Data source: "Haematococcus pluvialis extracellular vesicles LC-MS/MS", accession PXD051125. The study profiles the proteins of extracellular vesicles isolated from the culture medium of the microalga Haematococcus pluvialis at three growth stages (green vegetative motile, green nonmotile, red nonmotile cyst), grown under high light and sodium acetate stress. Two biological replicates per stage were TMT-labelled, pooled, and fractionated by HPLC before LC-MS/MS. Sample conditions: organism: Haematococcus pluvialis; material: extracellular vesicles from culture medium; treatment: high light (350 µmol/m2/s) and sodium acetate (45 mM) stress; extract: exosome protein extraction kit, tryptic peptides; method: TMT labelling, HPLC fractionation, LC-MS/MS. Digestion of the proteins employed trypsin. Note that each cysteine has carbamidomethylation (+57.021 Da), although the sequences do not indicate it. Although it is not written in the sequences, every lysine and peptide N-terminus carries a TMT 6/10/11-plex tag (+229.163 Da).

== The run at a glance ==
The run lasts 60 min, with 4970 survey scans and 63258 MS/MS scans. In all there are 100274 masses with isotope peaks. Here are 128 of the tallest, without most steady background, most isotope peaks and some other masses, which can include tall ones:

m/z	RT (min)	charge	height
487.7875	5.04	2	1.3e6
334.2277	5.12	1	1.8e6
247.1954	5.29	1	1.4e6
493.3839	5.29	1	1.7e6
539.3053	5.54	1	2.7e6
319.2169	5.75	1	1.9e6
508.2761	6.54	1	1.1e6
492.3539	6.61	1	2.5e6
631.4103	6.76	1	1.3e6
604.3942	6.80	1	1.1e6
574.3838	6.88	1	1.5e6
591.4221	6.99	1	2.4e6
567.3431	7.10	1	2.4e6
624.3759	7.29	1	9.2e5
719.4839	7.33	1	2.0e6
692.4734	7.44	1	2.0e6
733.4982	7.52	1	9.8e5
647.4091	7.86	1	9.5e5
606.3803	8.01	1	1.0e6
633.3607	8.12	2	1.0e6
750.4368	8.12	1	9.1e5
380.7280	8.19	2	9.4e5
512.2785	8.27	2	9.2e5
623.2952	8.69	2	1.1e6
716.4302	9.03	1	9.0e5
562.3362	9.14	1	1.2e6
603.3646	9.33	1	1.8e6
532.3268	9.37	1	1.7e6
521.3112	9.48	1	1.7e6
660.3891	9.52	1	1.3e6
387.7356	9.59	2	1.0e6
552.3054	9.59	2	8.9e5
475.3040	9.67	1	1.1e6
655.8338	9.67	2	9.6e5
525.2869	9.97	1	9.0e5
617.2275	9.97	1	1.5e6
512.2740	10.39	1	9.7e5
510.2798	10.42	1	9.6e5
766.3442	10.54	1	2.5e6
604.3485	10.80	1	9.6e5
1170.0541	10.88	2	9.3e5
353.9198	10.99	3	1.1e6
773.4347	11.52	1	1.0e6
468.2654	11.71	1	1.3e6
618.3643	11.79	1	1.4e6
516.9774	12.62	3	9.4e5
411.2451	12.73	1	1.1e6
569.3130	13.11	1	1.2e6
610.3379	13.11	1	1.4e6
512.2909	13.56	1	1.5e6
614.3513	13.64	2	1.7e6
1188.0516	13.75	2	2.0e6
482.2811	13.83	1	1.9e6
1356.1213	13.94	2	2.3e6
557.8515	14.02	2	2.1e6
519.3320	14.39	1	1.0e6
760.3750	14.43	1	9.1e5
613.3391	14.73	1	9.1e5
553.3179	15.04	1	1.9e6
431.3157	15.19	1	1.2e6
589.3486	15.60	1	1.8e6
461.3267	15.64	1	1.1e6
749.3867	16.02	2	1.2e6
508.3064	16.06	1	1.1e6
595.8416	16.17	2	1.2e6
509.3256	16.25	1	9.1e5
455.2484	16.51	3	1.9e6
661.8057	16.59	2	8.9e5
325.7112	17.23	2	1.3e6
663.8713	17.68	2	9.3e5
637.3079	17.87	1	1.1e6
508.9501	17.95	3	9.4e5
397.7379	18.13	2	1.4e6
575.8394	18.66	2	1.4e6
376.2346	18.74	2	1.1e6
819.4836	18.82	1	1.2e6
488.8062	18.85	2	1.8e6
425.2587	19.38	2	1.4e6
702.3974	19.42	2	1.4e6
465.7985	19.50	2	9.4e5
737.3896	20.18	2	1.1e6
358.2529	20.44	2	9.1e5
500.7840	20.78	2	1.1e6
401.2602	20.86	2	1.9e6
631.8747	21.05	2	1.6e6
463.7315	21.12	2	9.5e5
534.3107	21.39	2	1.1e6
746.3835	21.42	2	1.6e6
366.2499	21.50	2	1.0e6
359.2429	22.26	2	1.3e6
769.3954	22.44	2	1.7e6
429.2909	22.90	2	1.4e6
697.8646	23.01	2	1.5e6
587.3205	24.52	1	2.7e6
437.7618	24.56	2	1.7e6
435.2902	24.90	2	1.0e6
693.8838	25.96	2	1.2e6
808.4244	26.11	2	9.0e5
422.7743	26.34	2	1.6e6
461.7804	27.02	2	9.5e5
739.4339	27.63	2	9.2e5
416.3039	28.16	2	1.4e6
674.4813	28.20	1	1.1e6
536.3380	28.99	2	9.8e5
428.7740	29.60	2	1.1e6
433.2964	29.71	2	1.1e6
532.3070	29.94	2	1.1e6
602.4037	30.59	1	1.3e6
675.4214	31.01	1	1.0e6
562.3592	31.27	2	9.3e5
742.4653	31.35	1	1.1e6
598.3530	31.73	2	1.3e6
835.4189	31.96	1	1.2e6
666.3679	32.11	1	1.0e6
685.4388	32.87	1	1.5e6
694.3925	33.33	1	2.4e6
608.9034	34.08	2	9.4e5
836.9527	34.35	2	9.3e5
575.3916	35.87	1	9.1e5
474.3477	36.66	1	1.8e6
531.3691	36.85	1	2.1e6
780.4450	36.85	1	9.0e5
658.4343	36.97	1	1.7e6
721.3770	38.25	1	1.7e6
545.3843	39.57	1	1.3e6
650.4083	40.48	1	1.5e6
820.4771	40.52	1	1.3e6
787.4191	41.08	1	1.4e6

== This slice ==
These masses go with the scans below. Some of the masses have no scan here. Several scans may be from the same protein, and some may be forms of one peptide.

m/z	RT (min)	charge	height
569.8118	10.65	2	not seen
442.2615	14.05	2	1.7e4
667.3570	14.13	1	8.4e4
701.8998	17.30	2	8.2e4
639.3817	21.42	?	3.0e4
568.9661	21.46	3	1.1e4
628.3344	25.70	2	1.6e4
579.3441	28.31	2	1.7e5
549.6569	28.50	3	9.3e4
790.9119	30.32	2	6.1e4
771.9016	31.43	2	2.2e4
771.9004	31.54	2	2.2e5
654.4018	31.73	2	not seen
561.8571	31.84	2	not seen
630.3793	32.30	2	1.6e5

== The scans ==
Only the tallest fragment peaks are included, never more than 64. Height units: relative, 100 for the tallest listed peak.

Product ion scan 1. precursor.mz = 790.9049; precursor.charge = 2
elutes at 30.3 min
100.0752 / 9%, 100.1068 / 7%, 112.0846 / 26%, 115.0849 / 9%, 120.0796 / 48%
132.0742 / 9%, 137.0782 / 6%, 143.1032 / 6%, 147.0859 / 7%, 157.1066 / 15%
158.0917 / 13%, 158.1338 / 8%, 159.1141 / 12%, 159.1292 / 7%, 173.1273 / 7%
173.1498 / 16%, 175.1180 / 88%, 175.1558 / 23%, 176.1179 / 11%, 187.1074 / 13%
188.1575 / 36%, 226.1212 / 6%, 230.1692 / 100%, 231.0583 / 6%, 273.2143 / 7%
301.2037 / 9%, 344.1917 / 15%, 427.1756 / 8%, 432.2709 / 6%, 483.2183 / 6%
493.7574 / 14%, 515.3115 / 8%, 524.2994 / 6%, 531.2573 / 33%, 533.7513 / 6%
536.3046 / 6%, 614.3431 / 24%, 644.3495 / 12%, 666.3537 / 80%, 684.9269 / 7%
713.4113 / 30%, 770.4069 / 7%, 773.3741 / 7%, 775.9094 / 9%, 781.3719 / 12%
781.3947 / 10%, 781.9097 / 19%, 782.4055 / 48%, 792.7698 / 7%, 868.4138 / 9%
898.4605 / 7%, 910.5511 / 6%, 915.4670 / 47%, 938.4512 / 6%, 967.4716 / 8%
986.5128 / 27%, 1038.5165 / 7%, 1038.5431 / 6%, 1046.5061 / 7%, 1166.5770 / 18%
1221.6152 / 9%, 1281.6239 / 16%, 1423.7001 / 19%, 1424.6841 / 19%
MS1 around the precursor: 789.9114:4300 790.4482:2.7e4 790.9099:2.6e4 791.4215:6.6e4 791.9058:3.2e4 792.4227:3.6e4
Peak identities:
* 120.0796 = imm. F
* 157.1066 = y1-H2O
* 158.0917 = y1-NH3
* 175.1180 = y1
* 187.1074 = int(VS)
* 230.1692 = tag ion
* 273.2143 = a1
* 301.2037 = b1
* 344.1917 = y3-NH3
* 515.3115 = a3
* 614.3431 = b4
* 666.3537 = y6
* 713.4113 = b5
* 781.9097 = parent-H2O^2+
* 782.4055 = parent-NH3^2+
* 868.4138 = y8
* 915.4670 = b7
* 967.4716 = y9
* 986.5128 = b8
* 1038.5165 = y10
* 1166.5770 = y11
Suggested sequence: ANQAVSDAFSSVR, probability 90%

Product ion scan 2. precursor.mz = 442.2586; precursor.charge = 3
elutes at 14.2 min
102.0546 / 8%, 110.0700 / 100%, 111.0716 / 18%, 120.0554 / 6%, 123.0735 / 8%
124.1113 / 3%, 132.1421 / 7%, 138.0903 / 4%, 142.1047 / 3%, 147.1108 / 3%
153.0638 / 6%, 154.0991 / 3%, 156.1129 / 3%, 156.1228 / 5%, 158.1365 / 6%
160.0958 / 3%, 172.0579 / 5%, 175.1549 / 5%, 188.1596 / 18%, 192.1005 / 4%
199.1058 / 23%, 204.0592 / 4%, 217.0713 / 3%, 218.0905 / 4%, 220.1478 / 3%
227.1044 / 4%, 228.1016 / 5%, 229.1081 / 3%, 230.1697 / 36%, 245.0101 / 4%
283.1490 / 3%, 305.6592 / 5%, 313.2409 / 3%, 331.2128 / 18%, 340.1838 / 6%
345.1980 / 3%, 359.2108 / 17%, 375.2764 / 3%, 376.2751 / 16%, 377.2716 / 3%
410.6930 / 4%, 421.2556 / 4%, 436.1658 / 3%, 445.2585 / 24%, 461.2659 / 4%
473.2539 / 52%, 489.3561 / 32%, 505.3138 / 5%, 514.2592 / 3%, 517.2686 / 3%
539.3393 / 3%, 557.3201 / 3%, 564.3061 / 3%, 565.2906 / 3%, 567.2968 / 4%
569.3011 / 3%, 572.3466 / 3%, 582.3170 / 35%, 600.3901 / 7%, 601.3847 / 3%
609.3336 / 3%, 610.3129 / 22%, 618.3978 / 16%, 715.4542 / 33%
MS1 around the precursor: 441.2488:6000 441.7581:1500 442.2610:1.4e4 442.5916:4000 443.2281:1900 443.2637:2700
Peak identities:
* 102.0546 = imm. E
* 110.0700 = imm. H
* 111.0716 = imm. H isotope
* 230.1697 = tag ion
* 305.6592 = b3^2+
* 331.2128 = a1
* 340.1838 = int(PEL)
* 359.2108 = b1
* 376.2751 = y1
* 445.2585 = a2
* 473.2539 = b2
* 489.3561 = y2
* 582.3170 = a3
* 600.3901 = y3-H2O
* 610.3129 = b3
* 618.3978 = y3
* 715.4542 = y4
Suggested sequence: ENHPELK, probability 80%

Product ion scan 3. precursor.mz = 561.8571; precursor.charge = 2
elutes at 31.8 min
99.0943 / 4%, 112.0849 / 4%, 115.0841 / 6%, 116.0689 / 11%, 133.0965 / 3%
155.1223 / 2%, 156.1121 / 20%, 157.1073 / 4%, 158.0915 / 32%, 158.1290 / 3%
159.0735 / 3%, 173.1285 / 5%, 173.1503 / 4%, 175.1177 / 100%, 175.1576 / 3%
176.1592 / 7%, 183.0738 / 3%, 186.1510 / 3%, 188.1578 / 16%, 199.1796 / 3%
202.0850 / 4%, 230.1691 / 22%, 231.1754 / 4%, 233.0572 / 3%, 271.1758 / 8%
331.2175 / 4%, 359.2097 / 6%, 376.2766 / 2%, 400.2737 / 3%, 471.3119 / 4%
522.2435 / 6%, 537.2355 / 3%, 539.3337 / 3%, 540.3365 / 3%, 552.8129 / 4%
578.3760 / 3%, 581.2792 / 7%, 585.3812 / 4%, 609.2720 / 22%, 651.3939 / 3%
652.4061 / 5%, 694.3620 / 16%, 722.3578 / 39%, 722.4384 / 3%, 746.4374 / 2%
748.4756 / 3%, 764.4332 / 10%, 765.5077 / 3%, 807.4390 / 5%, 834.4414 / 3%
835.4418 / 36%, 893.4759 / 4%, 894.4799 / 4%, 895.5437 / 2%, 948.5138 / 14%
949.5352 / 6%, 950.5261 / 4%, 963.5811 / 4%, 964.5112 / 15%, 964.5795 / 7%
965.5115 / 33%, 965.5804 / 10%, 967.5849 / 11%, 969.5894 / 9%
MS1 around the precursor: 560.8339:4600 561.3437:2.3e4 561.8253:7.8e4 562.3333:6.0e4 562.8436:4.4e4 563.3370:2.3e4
Peak identities: no assignments
Suggested sequence: unknown

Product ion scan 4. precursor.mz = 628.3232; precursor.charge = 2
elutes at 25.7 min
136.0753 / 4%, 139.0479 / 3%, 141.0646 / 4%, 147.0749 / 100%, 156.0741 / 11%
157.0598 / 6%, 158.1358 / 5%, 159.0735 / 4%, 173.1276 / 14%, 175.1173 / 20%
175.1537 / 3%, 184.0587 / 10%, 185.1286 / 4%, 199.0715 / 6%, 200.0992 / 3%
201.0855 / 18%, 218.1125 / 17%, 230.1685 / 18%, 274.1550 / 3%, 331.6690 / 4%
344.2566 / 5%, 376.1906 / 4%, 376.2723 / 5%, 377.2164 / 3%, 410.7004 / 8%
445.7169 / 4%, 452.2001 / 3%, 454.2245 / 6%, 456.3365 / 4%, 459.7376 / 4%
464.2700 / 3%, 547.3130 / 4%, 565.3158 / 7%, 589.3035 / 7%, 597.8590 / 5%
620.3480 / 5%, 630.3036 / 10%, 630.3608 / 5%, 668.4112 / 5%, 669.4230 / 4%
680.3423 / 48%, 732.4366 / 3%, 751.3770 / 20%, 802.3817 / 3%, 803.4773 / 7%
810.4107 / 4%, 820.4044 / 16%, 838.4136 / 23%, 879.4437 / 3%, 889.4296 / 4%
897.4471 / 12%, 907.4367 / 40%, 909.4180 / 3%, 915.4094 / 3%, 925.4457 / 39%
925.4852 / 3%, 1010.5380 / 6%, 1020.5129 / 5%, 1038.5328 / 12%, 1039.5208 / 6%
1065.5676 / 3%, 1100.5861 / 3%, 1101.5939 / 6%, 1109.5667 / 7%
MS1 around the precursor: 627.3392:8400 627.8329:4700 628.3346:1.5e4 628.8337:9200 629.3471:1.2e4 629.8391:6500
Peak identities:
* 136.0753 = imm. Y
* 147.0749 = y1
* 185.1286 = int(LA)
* 201.0855 = y2-NH3
* 218.1125 = y2
* 230.1685 = tag ion
* 464.2700 = b2
* 547.3130 = b3-H2O
* 565.3158 = b3
* 680.3423 = b4
* 751.3770 = b5
* 820.4044 = b6-H2O
* 838.4136 = b6
* 897.4471 = a7
* 907.4367 = b7-H2O
* 925.4457 = b7
* 1010.5380 = a8
* 1020.5129 = b8-H2O
* 1038.5328 = b8
* 1109.5667 = b9
Suggested sequence: AYTDASSLAQ, probability 99%

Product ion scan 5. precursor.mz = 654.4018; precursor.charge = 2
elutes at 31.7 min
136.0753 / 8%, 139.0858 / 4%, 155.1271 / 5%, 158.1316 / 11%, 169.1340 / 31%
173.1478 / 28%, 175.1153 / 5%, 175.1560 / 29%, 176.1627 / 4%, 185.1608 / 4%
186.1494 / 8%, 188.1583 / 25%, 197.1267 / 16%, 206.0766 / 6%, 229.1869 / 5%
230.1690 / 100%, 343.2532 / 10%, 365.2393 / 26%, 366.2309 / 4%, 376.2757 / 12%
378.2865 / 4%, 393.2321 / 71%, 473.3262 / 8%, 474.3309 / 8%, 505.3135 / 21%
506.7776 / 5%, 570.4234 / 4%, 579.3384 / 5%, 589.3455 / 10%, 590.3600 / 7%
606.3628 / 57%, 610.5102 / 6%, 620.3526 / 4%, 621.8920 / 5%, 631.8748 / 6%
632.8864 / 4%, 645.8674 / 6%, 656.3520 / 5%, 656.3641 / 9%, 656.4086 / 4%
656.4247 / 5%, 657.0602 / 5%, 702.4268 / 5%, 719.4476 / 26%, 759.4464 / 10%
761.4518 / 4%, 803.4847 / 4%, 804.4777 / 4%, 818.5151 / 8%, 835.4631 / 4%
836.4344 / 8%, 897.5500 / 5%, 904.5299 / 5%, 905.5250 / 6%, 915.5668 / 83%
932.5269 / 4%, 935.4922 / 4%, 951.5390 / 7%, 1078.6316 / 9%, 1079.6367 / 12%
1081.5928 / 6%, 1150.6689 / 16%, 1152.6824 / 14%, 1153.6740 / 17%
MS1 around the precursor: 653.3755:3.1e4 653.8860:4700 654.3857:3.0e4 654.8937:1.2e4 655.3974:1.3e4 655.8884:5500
Peak identities:
* 136.0753 = imm. Y
* 230.1690 = tag ion
* 365.2393 = a1
* 376.2757 = y1
* 393.2321 = b1
* 505.3135 = y2
* 589.3455 = b3
* 606.3628 = y3
* 719.4476 = y4
* 803.4847 = b5
* 818.5151 = y5
* 897.5500 = y6-H2O
* 904.5299 = a6
* 915.5668 = y6
* 932.5269 = b6
Suggested sequence: YPVITEK, probability 99%

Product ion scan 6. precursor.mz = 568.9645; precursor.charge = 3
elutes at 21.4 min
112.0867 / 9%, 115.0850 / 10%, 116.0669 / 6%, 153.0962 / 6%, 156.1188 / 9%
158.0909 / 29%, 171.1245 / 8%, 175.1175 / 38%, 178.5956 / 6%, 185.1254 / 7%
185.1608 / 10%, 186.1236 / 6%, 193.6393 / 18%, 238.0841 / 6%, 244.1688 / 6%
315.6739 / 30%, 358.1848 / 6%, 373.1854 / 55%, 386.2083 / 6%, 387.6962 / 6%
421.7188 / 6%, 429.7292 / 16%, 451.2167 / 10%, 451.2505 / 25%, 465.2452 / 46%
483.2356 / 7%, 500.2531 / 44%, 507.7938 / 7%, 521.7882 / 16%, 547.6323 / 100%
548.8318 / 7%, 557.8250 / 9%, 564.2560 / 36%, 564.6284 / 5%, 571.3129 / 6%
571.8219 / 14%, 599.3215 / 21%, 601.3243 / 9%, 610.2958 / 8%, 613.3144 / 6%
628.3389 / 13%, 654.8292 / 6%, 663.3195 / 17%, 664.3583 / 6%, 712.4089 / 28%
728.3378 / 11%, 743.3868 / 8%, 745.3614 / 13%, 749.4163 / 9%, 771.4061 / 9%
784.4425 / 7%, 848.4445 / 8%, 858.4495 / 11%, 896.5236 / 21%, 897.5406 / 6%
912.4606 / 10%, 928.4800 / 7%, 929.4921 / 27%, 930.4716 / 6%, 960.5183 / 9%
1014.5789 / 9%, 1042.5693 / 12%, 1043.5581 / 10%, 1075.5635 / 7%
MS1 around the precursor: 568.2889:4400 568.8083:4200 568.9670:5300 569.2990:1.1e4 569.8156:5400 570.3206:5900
Peak identities:
* 112.0867 = imm. R-NH3
* 158.0909 = y1-NH3
* 175.1175 = y1
* 193.6393 = b1^2+
* 315.6739 = b3^2+
* 373.1854 = b4^2+
* 429.7292 = b5^2+
* 465.2452 = b6^2+
* 500.2531 = y5-CH4SO
* 521.7882 = b7^2+
* 547.6323 = parent-CH4SO^3+
* 564.2560 = y5
* 599.3215 = y6-CH4SO
* 613.3144 = b3-NH3
* 628.3389 = b9^2+
* 663.3195 = y6
* 712.4089 = y7-CH4SO
* 728.3378 = b4-NH3
* 745.3614 = b4
* 858.4495 = b5
* 896.5236 = y9-CH4SO
* 912.4606 = b6-NH3
* 929.4921 = b6
* 960.5183 = y9
* 1014.5789 = a7
* 1042.5693 = b7
* 1075.5635 = y10
Suggested sequence: REDDIAIVNAGM(ox)R, probability 99%

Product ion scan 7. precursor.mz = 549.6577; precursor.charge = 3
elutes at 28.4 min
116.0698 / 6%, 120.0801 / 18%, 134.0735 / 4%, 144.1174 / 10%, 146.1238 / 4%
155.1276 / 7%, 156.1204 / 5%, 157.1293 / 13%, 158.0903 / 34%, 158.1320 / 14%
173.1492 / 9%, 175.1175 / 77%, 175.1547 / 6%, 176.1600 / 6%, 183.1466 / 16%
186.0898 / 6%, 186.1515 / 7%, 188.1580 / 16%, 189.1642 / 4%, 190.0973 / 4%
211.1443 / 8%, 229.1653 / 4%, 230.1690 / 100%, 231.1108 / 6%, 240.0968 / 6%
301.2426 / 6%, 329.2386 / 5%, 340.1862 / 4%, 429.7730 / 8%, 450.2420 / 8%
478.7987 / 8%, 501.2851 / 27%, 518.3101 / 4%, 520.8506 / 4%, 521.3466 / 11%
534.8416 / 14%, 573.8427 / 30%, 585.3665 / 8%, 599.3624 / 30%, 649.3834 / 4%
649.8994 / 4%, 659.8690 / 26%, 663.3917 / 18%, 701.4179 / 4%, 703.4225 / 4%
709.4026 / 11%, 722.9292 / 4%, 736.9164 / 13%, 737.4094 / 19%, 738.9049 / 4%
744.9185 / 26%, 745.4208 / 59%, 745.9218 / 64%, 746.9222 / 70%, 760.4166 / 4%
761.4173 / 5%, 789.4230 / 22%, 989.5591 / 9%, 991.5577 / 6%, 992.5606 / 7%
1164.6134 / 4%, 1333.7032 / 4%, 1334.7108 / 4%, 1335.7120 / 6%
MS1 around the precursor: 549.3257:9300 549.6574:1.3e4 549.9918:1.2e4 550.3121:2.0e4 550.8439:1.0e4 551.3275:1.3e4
Peak identities:
* 120.0801 = imm. F
* 158.0903 = y1-NH3
* 175.1175 = y1
* 230.1690 = tag ion
* 301.2426 = a1
* 329.2386 = b1
* 340.1862 = int(PLE)
* 429.7730 = b4^2+
* 450.2420 = y3
* 501.2851 = b3
* 534.8416 = b6^2+
* 573.8427 = y7^2+
* 599.3624 = b7^2+
* 659.8690 = y9^2+
* 663.3917 = b8^2+
* 736.9164 = b9^2+
* 789.4230 = y6
Suggested sequence: VGDKPLEQFR, probability 99%

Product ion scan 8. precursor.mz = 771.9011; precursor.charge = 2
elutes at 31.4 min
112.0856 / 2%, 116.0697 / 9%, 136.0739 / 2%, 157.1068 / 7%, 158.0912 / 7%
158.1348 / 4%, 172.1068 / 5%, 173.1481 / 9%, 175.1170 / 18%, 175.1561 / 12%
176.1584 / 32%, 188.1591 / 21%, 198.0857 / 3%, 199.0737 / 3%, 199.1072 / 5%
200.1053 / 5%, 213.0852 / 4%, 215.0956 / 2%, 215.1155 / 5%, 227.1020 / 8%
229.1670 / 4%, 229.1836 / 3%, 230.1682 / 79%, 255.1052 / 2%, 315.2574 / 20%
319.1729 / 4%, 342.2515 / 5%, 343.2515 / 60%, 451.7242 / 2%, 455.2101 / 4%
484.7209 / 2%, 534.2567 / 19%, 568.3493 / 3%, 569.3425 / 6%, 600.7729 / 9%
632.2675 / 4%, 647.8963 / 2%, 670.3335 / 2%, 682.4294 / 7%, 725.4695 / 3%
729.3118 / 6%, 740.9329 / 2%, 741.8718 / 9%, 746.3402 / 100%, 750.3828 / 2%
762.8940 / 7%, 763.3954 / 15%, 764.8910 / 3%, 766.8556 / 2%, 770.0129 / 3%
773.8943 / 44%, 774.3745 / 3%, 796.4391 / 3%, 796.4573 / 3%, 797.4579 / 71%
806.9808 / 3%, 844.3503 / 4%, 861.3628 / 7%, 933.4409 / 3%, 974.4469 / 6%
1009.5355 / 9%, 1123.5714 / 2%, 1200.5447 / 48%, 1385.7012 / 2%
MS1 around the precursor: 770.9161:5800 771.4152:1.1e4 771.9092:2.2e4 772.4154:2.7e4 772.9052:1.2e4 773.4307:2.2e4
Peak identities:
* 112.0856 = imm. R-NH3
* 157.1068 = y1-H2O
* 158.0912 = y1-NH3
* 175.1170 = y1
* 199.1072 = int(PE-CO)
* 213.0852 = int(DP)
* 215.1155 = y2-NH3
* 227.1020 = int(PE)
* 230.1682 = tag ion
* 315.2574 = a1
* 319.1729 = y3
* 343.2515 = b1
* 455.2101 = int(PEID)
* 534.2567 = y5
* 569.3425 = b3
* 600.7729 = y11^2+
* 632.2675 = y6-NH3
* 682.4294 = b4
* 729.3118 = y7-NH3
* 746.3402 = y7
* 762.8940 = parent-H2O^2+
* 763.3954 = parent-NH3^2+
* 797.4579 = b5
* 844.3503 = y8-NH3
* 861.3628 = y8
* 974.4469 = y9
* 1009.5355 = b7
* 1123.5714 = b8
* 1200.5447 = y11
Suggested sequence: IPEIDPDNTSGR, probability 99%

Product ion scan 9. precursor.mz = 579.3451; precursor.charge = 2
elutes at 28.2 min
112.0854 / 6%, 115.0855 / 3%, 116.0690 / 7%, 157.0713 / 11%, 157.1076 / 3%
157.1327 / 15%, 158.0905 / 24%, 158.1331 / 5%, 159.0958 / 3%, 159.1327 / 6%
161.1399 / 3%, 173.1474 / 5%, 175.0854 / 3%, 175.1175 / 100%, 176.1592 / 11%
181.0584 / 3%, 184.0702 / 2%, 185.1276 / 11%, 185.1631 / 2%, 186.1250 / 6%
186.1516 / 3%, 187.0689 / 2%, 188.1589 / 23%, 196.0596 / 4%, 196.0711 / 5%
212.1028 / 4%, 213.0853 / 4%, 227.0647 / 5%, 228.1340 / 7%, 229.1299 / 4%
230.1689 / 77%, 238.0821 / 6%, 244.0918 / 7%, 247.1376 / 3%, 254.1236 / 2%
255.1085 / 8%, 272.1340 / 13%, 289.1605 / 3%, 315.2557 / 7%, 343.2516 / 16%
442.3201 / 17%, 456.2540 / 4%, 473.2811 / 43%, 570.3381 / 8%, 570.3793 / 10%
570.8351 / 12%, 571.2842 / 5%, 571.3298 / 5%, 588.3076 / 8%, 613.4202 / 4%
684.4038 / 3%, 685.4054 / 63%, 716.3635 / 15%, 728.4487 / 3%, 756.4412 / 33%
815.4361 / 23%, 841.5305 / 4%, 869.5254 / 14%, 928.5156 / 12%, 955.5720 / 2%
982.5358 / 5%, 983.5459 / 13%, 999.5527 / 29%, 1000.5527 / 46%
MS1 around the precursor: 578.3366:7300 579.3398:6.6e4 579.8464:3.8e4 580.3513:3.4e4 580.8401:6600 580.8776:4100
Peak identities:
* 112.0854 = imm. R-NH3
* 157.1076 = y1-H2O
* 157.1327 = int(AL-CO)
* 158.0905 = y1-NH3
* 159.0958 = y1-NH3 isotope
* 175.1175 = y1
* 185.1276 = int(AL)
* 187.0689 = int(DA)
* 228.1340 = int(VQ)
* 230.1689 = tag ion
* 244.0918 = int(QD)
* 272.1340 = y2-NH3
* 289.1605 = y2
* 315.2557 = a1
* 343.2516 = b1
* 442.3201 = b2
* 456.2540 = y4-NH3
* 473.2811 = y4
* 570.3381 = parent-H2O^2+
* 570.3793 = b3
* 570.8351 = parent-NH3^2+
* 571.2842 = y5-NH3
* 588.3076 = y5
* 685.4054 = b4
* 716.3635 = y6
* 728.4487 = a5
* 756.4412 = b5
* 815.4361 = y7
* 841.5305 = a6
* 869.5254 = b6
Suggested sequence: LVQDALNR, probability 95%

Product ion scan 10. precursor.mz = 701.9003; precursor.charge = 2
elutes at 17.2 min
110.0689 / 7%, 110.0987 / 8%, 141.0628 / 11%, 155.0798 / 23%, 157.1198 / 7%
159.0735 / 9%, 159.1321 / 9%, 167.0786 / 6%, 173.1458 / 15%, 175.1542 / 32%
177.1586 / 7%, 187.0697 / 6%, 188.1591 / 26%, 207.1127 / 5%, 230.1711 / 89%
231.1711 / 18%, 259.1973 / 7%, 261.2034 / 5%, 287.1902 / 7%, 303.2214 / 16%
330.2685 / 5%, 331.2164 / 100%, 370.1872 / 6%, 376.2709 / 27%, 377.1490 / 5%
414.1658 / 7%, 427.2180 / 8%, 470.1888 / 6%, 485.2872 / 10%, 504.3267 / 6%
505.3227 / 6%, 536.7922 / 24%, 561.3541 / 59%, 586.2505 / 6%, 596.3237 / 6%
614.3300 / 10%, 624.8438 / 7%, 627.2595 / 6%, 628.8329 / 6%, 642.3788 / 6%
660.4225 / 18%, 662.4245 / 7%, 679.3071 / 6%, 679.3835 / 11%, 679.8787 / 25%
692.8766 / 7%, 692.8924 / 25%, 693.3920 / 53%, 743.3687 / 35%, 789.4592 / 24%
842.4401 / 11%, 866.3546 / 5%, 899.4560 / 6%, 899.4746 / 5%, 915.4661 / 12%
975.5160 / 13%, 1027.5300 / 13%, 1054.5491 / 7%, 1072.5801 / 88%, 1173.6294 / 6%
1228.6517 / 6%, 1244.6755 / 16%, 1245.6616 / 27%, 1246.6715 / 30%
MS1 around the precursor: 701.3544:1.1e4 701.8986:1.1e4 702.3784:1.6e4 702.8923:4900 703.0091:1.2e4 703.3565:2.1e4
Peak identities:
* 155.0798 = int(PG)
* 159.0735 = int(GE-CO)
* 187.0697 = int(GE)
* 303.2214 = a1
* 331.2164 = b1
* 376.2709 = y1
* 485.2872 = b3
* 504.3267 = y2
* 536.7922 = y8^2+
* 561.3541 = y3
* 596.3237 = b4-H2O
* 614.3300 = b4
* 660.4225 = y4
* 692.8924 = parent-H2O^2+
* 693.3920 = parent-NH3^2+
* 743.3687 = b5
* 789.4592 = y5
* 842.4401 = b6
* 899.4746 = b7
* 975.5160 = y7
* 1027.5300 = b8
* 1054.5491 = y8-H2O
* 1072.5801 = y8
Suggested sequence: TPGEEVGQK, probability 99%

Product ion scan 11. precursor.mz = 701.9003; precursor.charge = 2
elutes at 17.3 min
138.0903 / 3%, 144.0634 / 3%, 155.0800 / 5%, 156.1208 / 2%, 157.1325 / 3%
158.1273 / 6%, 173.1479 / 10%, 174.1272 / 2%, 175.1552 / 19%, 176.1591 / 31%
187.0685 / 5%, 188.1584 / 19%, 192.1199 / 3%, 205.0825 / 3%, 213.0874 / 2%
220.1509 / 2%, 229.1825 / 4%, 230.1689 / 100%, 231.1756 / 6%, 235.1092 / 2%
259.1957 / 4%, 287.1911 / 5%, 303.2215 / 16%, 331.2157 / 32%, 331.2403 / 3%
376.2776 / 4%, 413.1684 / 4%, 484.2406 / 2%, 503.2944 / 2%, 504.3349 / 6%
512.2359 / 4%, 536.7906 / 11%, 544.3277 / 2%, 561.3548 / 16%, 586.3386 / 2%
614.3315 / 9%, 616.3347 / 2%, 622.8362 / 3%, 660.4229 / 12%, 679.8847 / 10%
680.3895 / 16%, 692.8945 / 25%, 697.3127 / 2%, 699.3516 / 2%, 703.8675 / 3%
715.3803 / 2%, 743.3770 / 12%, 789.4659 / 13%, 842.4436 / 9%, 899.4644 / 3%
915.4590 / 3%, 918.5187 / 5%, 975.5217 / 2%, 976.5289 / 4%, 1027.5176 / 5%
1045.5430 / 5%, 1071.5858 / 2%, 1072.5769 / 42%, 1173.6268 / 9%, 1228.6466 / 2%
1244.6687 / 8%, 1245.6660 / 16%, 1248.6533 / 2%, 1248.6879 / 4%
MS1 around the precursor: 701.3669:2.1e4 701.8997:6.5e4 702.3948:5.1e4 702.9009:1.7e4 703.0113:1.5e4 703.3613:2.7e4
The same precursor as scan 10 and at about the same time. Shared peaks include that scan's y1, y2, y3, y4, y5, y7, y8 and y8^2+.
Peak identities:
* 230.1689 = tag ion
* 303.2215 = a1
* 331.2157 = b1
* 376.2776 = y1
* 413.1684 = int(PGEE)
* 504.3349 = y2
* 512.2359 = int(PGEEV)
* 536.7906 = y8^2+
* 544.3277 = y3-NH3
* 561.3548 = y3
* 586.3386 = a4
* 614.3315 = b4
* 660.4229 = y4
* 692.8945 = parent-H2O^2+
* 715.3803 = a5
* 743.3770 = b5
* 789.4659 = y5
* 842.4436 = b6
* 899.4644 = b7
* 918.5187 = y6
* 975.5217 = y7
* 1027.5176 = b8
* 1072.5769 = y8
Suggested sequence: TPGEEVGQK, probability 99%

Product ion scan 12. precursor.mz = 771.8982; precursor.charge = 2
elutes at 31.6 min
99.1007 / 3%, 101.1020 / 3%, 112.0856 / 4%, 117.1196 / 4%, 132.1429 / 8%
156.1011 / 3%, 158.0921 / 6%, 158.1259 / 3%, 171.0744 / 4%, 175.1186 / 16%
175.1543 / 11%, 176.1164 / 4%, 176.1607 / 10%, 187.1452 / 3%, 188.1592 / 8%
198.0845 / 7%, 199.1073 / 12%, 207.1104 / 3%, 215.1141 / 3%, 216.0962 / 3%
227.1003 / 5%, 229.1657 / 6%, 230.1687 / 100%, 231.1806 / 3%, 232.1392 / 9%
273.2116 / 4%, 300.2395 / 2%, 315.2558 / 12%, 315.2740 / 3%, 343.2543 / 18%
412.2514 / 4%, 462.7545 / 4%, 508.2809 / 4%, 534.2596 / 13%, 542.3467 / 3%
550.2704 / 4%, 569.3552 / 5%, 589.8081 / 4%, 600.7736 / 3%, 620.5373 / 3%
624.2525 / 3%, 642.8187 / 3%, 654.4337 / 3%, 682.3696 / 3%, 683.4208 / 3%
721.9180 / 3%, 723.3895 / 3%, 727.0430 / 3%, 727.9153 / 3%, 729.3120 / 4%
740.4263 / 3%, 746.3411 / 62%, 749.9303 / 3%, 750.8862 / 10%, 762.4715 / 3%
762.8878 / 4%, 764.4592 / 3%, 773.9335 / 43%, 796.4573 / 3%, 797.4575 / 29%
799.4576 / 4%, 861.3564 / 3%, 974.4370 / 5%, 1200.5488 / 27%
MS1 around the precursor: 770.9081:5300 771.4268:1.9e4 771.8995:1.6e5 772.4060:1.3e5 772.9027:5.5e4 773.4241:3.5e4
The same precursor as scan 8 and at about the same time. The peaks in common include that scan's b5, y1, y5, y7, y8, y9, y11 and y11^2+.
Peak identities:
* 112.0856 = imm. R-NH3
* 158.0921 = y1-NH3
* 175.1186 = y1
* 215.1141 = y2-NH3
* 230.1687 = tag ion
* 232.1392 = y2
* 315.2558 = a1
* 343.2543 = b1
* 534.2596 = y5
* 569.3552 = b3
* 600.7736 = y11^2+
* 729.3120 = y7-NH3
* 746.3411 = y7
* 762.8878 = parent-H2O^2+
* 797.4575 = b5
* 861.3564 = y8
* 974.4370 = y9
* 1200.5488 = y11
Suggested sequence: IPEIDPDNTSGR, probability 99%

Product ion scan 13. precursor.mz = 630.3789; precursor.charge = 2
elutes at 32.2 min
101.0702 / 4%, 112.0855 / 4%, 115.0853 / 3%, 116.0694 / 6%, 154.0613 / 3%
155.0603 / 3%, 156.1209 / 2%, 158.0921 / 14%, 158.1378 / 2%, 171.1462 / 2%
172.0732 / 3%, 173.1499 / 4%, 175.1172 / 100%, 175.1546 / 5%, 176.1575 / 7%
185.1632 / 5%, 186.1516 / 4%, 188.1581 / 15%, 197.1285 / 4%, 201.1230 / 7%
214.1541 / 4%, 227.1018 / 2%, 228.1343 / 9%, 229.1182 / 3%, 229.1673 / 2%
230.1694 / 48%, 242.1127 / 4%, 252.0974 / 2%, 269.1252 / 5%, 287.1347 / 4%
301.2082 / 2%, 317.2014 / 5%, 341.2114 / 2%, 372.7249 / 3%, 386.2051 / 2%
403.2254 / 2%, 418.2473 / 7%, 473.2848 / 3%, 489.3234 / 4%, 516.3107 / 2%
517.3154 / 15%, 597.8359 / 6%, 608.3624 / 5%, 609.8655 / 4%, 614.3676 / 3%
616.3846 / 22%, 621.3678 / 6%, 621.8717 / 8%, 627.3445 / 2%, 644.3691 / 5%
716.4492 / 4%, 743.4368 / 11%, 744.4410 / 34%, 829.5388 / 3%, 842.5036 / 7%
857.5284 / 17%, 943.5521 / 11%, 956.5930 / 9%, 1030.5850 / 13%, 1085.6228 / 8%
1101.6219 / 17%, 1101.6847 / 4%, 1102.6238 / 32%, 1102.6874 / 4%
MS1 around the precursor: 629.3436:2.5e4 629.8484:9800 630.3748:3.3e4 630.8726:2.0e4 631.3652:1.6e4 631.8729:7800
Peak identities:
* 101.0702 = imm. Q
* 112.0855 = imm. R-NH3
* 158.0921 = y1-NH3
* 175.1172 = y1
* 201.1230 = int(TV)
* 228.1343 = int(VQ)
* 229.1182 = int(VE)
* 230.1694 = tag ion
* 287.1347 = y2-NH3
* 317.2014 = b1
* 386.2051 = y3-NH3
* 403.2254 = y3
* 418.2473 = b2
* 489.3234 = a3
* 516.3107 = y4
* 517.3154 = b3
* 616.3846 = b4
* 621.3678 = parent-H2O^2+
* 621.8717 = parent-H2O^2+ isotope
* 627.3445 = y5-NH3
* 644.3691 = y5
* 716.4492 = a5
* 743.4368 = y6
* 744.4410 = b5
* 842.5036 = y7
* 857.5284 = b6
* 943.5521 = y8
* 956.5930 = b7
Suggested sequence: STVVQLVER, probability 99%

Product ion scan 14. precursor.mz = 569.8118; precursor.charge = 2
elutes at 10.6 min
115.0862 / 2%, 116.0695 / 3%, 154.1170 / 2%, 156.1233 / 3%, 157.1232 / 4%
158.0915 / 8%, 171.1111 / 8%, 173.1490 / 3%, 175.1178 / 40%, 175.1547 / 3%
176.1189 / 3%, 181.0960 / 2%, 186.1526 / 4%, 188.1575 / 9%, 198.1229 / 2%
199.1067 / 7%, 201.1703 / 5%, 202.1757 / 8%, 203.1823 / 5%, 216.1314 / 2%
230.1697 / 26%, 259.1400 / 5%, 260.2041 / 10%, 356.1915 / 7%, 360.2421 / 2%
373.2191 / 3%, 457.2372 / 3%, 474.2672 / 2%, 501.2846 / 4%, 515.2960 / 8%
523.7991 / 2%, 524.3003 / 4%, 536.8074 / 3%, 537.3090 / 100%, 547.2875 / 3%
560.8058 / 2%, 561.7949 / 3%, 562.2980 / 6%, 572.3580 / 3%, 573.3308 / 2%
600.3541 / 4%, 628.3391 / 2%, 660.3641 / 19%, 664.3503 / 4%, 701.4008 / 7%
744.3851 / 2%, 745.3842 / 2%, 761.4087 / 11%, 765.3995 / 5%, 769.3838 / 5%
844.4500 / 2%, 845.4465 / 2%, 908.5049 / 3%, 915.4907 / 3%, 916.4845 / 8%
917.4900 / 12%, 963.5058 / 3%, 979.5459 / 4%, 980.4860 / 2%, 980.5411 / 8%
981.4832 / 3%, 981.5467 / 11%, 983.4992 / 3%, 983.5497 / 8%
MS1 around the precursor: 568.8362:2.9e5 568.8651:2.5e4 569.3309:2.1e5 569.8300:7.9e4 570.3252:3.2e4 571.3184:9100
Peak identities:
* 158.0915 = y1-NH3
* 175.1178 = y1
* 176.1189 = y1 isotope
* 230.1697 = tag ion
* 259.1400 = y2-NH3
* 356.1915 = y3-NH3
* 373.2191 = y3
* 457.2372 = y4-NH3
* 474.2672 = y4
* 501.2846 = b3-CH4SO
* 537.3090 = parent-CH4SO^2+
* 560.8058 = parent-NH3^2+
* 573.3308 = y5
* 600.3541 = b4-CH4SO
* 660.3641 = y6
* 664.3503 = b4
* 701.4008 = b5-CH4SO
* 744.3851 = y7-NH3
* 745.3842 = y7-NH3 isotope
* 761.4087 = y7
* 765.3995 = b5
* 844.4500 = b6-H2O
* 845.4465 = b6-H2O isotope
* 963.5058 = b7
Suggested sequence: M(ox)TSVTPTR selected as M+1, probability 99%

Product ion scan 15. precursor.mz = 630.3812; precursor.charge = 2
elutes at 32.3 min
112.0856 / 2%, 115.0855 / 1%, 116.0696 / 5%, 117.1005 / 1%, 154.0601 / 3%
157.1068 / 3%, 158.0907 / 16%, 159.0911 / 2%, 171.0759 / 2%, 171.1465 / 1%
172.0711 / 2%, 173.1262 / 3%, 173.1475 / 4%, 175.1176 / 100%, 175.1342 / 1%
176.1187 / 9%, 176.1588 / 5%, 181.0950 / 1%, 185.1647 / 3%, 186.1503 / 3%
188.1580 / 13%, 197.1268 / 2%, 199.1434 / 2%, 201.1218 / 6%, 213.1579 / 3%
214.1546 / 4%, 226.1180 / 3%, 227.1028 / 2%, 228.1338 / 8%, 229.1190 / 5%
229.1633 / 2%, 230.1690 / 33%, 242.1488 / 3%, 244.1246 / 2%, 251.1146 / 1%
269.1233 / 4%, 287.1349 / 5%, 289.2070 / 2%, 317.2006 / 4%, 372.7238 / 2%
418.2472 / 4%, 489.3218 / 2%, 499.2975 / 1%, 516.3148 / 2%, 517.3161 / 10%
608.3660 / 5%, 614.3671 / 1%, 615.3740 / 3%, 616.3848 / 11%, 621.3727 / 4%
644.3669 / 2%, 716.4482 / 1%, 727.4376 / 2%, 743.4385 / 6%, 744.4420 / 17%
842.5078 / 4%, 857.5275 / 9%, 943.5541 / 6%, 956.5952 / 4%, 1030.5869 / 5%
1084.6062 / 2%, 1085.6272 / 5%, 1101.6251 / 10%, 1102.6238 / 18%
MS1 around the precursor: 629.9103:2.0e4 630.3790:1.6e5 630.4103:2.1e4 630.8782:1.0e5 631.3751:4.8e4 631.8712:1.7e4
The same precursor as scan 13 and at about the same time. The peaks in common include scan 13's b6, b7, y1, y4, y5, y6, y7 and y8.
Peak identities:
* 112.0856 = imm. R-NH3
* 157.1068 = y1-H2O
* 158.0907 = y1-NH3
* 173.1262 = int(TV-CO)
* 175.1176 = y1
* 176.1187 = y1 isotope
* 185.1647 = int(LV-CO)
* 199.1434 = int(VV)
* 201.1218 = int(TV)
* 213.1579 = int(LV)
* 214.1546 = int(QL-CO)
* 228.1338 = int(VQ)
* 229.1190 = int(VE)
* 230.1690 = tag ion
* 242.1488 = int(QL)
* 287.1349 = y2-NH3
* 289.2070 = a1
* 317.2006 = b1
* 418.2472 = b2
* 489.3218 = a3
* 516.3148 = y4
* 517.3161 = b3
* 616.3848 = b4
* 621.3727 = parent-H2O^2+
* 644.3669 = y5
* 716.4482 = a5
* 743.4385 = y6
* 744.4420 = b5
* 842.5078 = y7
* 857.5275 = b6
* 943.5541 = y8
* 956.5952 = b7
* 1085.6272 = b8
Suggested sequence: STVVQLVER, probability 99%

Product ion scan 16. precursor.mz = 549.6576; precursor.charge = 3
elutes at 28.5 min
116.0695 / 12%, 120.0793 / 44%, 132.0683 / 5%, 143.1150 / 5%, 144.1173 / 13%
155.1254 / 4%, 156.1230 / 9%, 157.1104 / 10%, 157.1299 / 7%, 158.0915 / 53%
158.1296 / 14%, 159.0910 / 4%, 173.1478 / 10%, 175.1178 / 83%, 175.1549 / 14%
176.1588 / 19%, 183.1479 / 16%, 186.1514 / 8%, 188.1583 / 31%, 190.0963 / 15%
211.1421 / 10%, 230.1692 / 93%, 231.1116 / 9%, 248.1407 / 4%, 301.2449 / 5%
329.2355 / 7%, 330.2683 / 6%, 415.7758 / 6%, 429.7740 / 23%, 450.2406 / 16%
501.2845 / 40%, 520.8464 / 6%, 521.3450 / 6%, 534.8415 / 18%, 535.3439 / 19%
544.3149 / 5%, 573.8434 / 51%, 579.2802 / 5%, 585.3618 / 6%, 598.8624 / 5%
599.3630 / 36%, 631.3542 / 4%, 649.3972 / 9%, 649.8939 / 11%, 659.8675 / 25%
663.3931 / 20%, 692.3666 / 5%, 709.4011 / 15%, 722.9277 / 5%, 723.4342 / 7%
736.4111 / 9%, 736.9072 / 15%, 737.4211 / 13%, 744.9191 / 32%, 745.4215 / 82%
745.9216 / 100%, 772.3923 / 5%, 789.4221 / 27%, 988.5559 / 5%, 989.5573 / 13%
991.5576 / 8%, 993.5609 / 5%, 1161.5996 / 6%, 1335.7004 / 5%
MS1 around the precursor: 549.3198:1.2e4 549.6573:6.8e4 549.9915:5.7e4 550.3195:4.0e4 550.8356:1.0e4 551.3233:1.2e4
The same precursor as scan 7 and at about the same time. Shared peaks include scan 7's b6^2+, b7^2+, b8^2+, y1, y3, y6, y7^2+ and y9^2+.
Peak identities:
* 120.0793 = imm. F
* 158.0915 = y1-NH3
* 175.1178 = y1
* 230.1692 = tag ion
* 301.2449 = a1
* 329.2355 = b1
* 429.7740 = b4^2+
* 450.2406 = y3
* 501.2845 = b3
* 534.8415 = b6^2+
* 535.3439 = b6^2+ isotope
* 573.8434 = y7^2+
* 579.2802 = y4
* 599.3630 = b7^2+
* 631.3542 = y8^2+
* 659.8675 = y9^2+
* 663.3931 = b8^2+
* 692.3666 = y5
* 772.3923 = y6-NH3
* 789.4221 = y6
Suggested sequence: VGDKPLEQFR, probability 99%

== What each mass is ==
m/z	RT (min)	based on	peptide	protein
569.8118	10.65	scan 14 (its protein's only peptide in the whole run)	M(ox)TSVTPTR selected as M+1	Fibrocystin-L (A0A699YV67) (rests on one peptide)
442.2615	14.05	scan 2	ENHPELK (uncertain)	VPS33 protein (A0A699ZGH3), if the peptide is right
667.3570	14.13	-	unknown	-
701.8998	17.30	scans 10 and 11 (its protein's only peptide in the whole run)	TPGEEVGQK	CBS domain-containing protein (A0A699ZDW1) (rests on one peptide)
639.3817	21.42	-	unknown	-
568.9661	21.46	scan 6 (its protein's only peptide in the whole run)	REDDIAIVNAGM(ox)R	xanthine dehydrogenase (A0A699ZCA4) (rests on one peptide)
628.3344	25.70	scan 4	AYTDASSLAQ	ATP-binding cassette transporter (A0A6A0A0D3)
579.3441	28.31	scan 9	LVQDALNR	ATP-binding cassette transporter (A0A6A0A0D3)
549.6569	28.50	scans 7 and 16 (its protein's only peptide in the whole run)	VGDKPLEQFR	GMP_PDE_delta domain-containing protein (A0A699ZLC9) (rests on one peptide)
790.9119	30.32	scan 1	ANQAVSDAFSSVR	ATP-binding cassette transporter (A0A6A0A0D3)
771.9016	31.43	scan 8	IPEIDPDNTSGR	ATP-binding cassette transporter (A0A6A0A0D3)
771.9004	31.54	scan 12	IPEIDPDNTSGR	ATP-binding cassette transporter (A0A6A0A0D3)
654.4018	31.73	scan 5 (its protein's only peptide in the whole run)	YPVITEK	rpl23 (rests on one peptide)
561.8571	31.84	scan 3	unknown	-
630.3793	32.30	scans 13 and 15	STVVQLVER	ATP-binding cassette transporter (A0A6A0A0D3)

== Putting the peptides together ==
- Scans 1, 4, 8, 9, 12, 13 and 15: 5 peptides of ATP-binding cassette transporter (HaLaN_22091, A0A6A0A0D3, Haematococcus lacustris). These scans cover residues 148-157, 234-245, 296-304, 430-437 and 725-737 of its 1056 residues.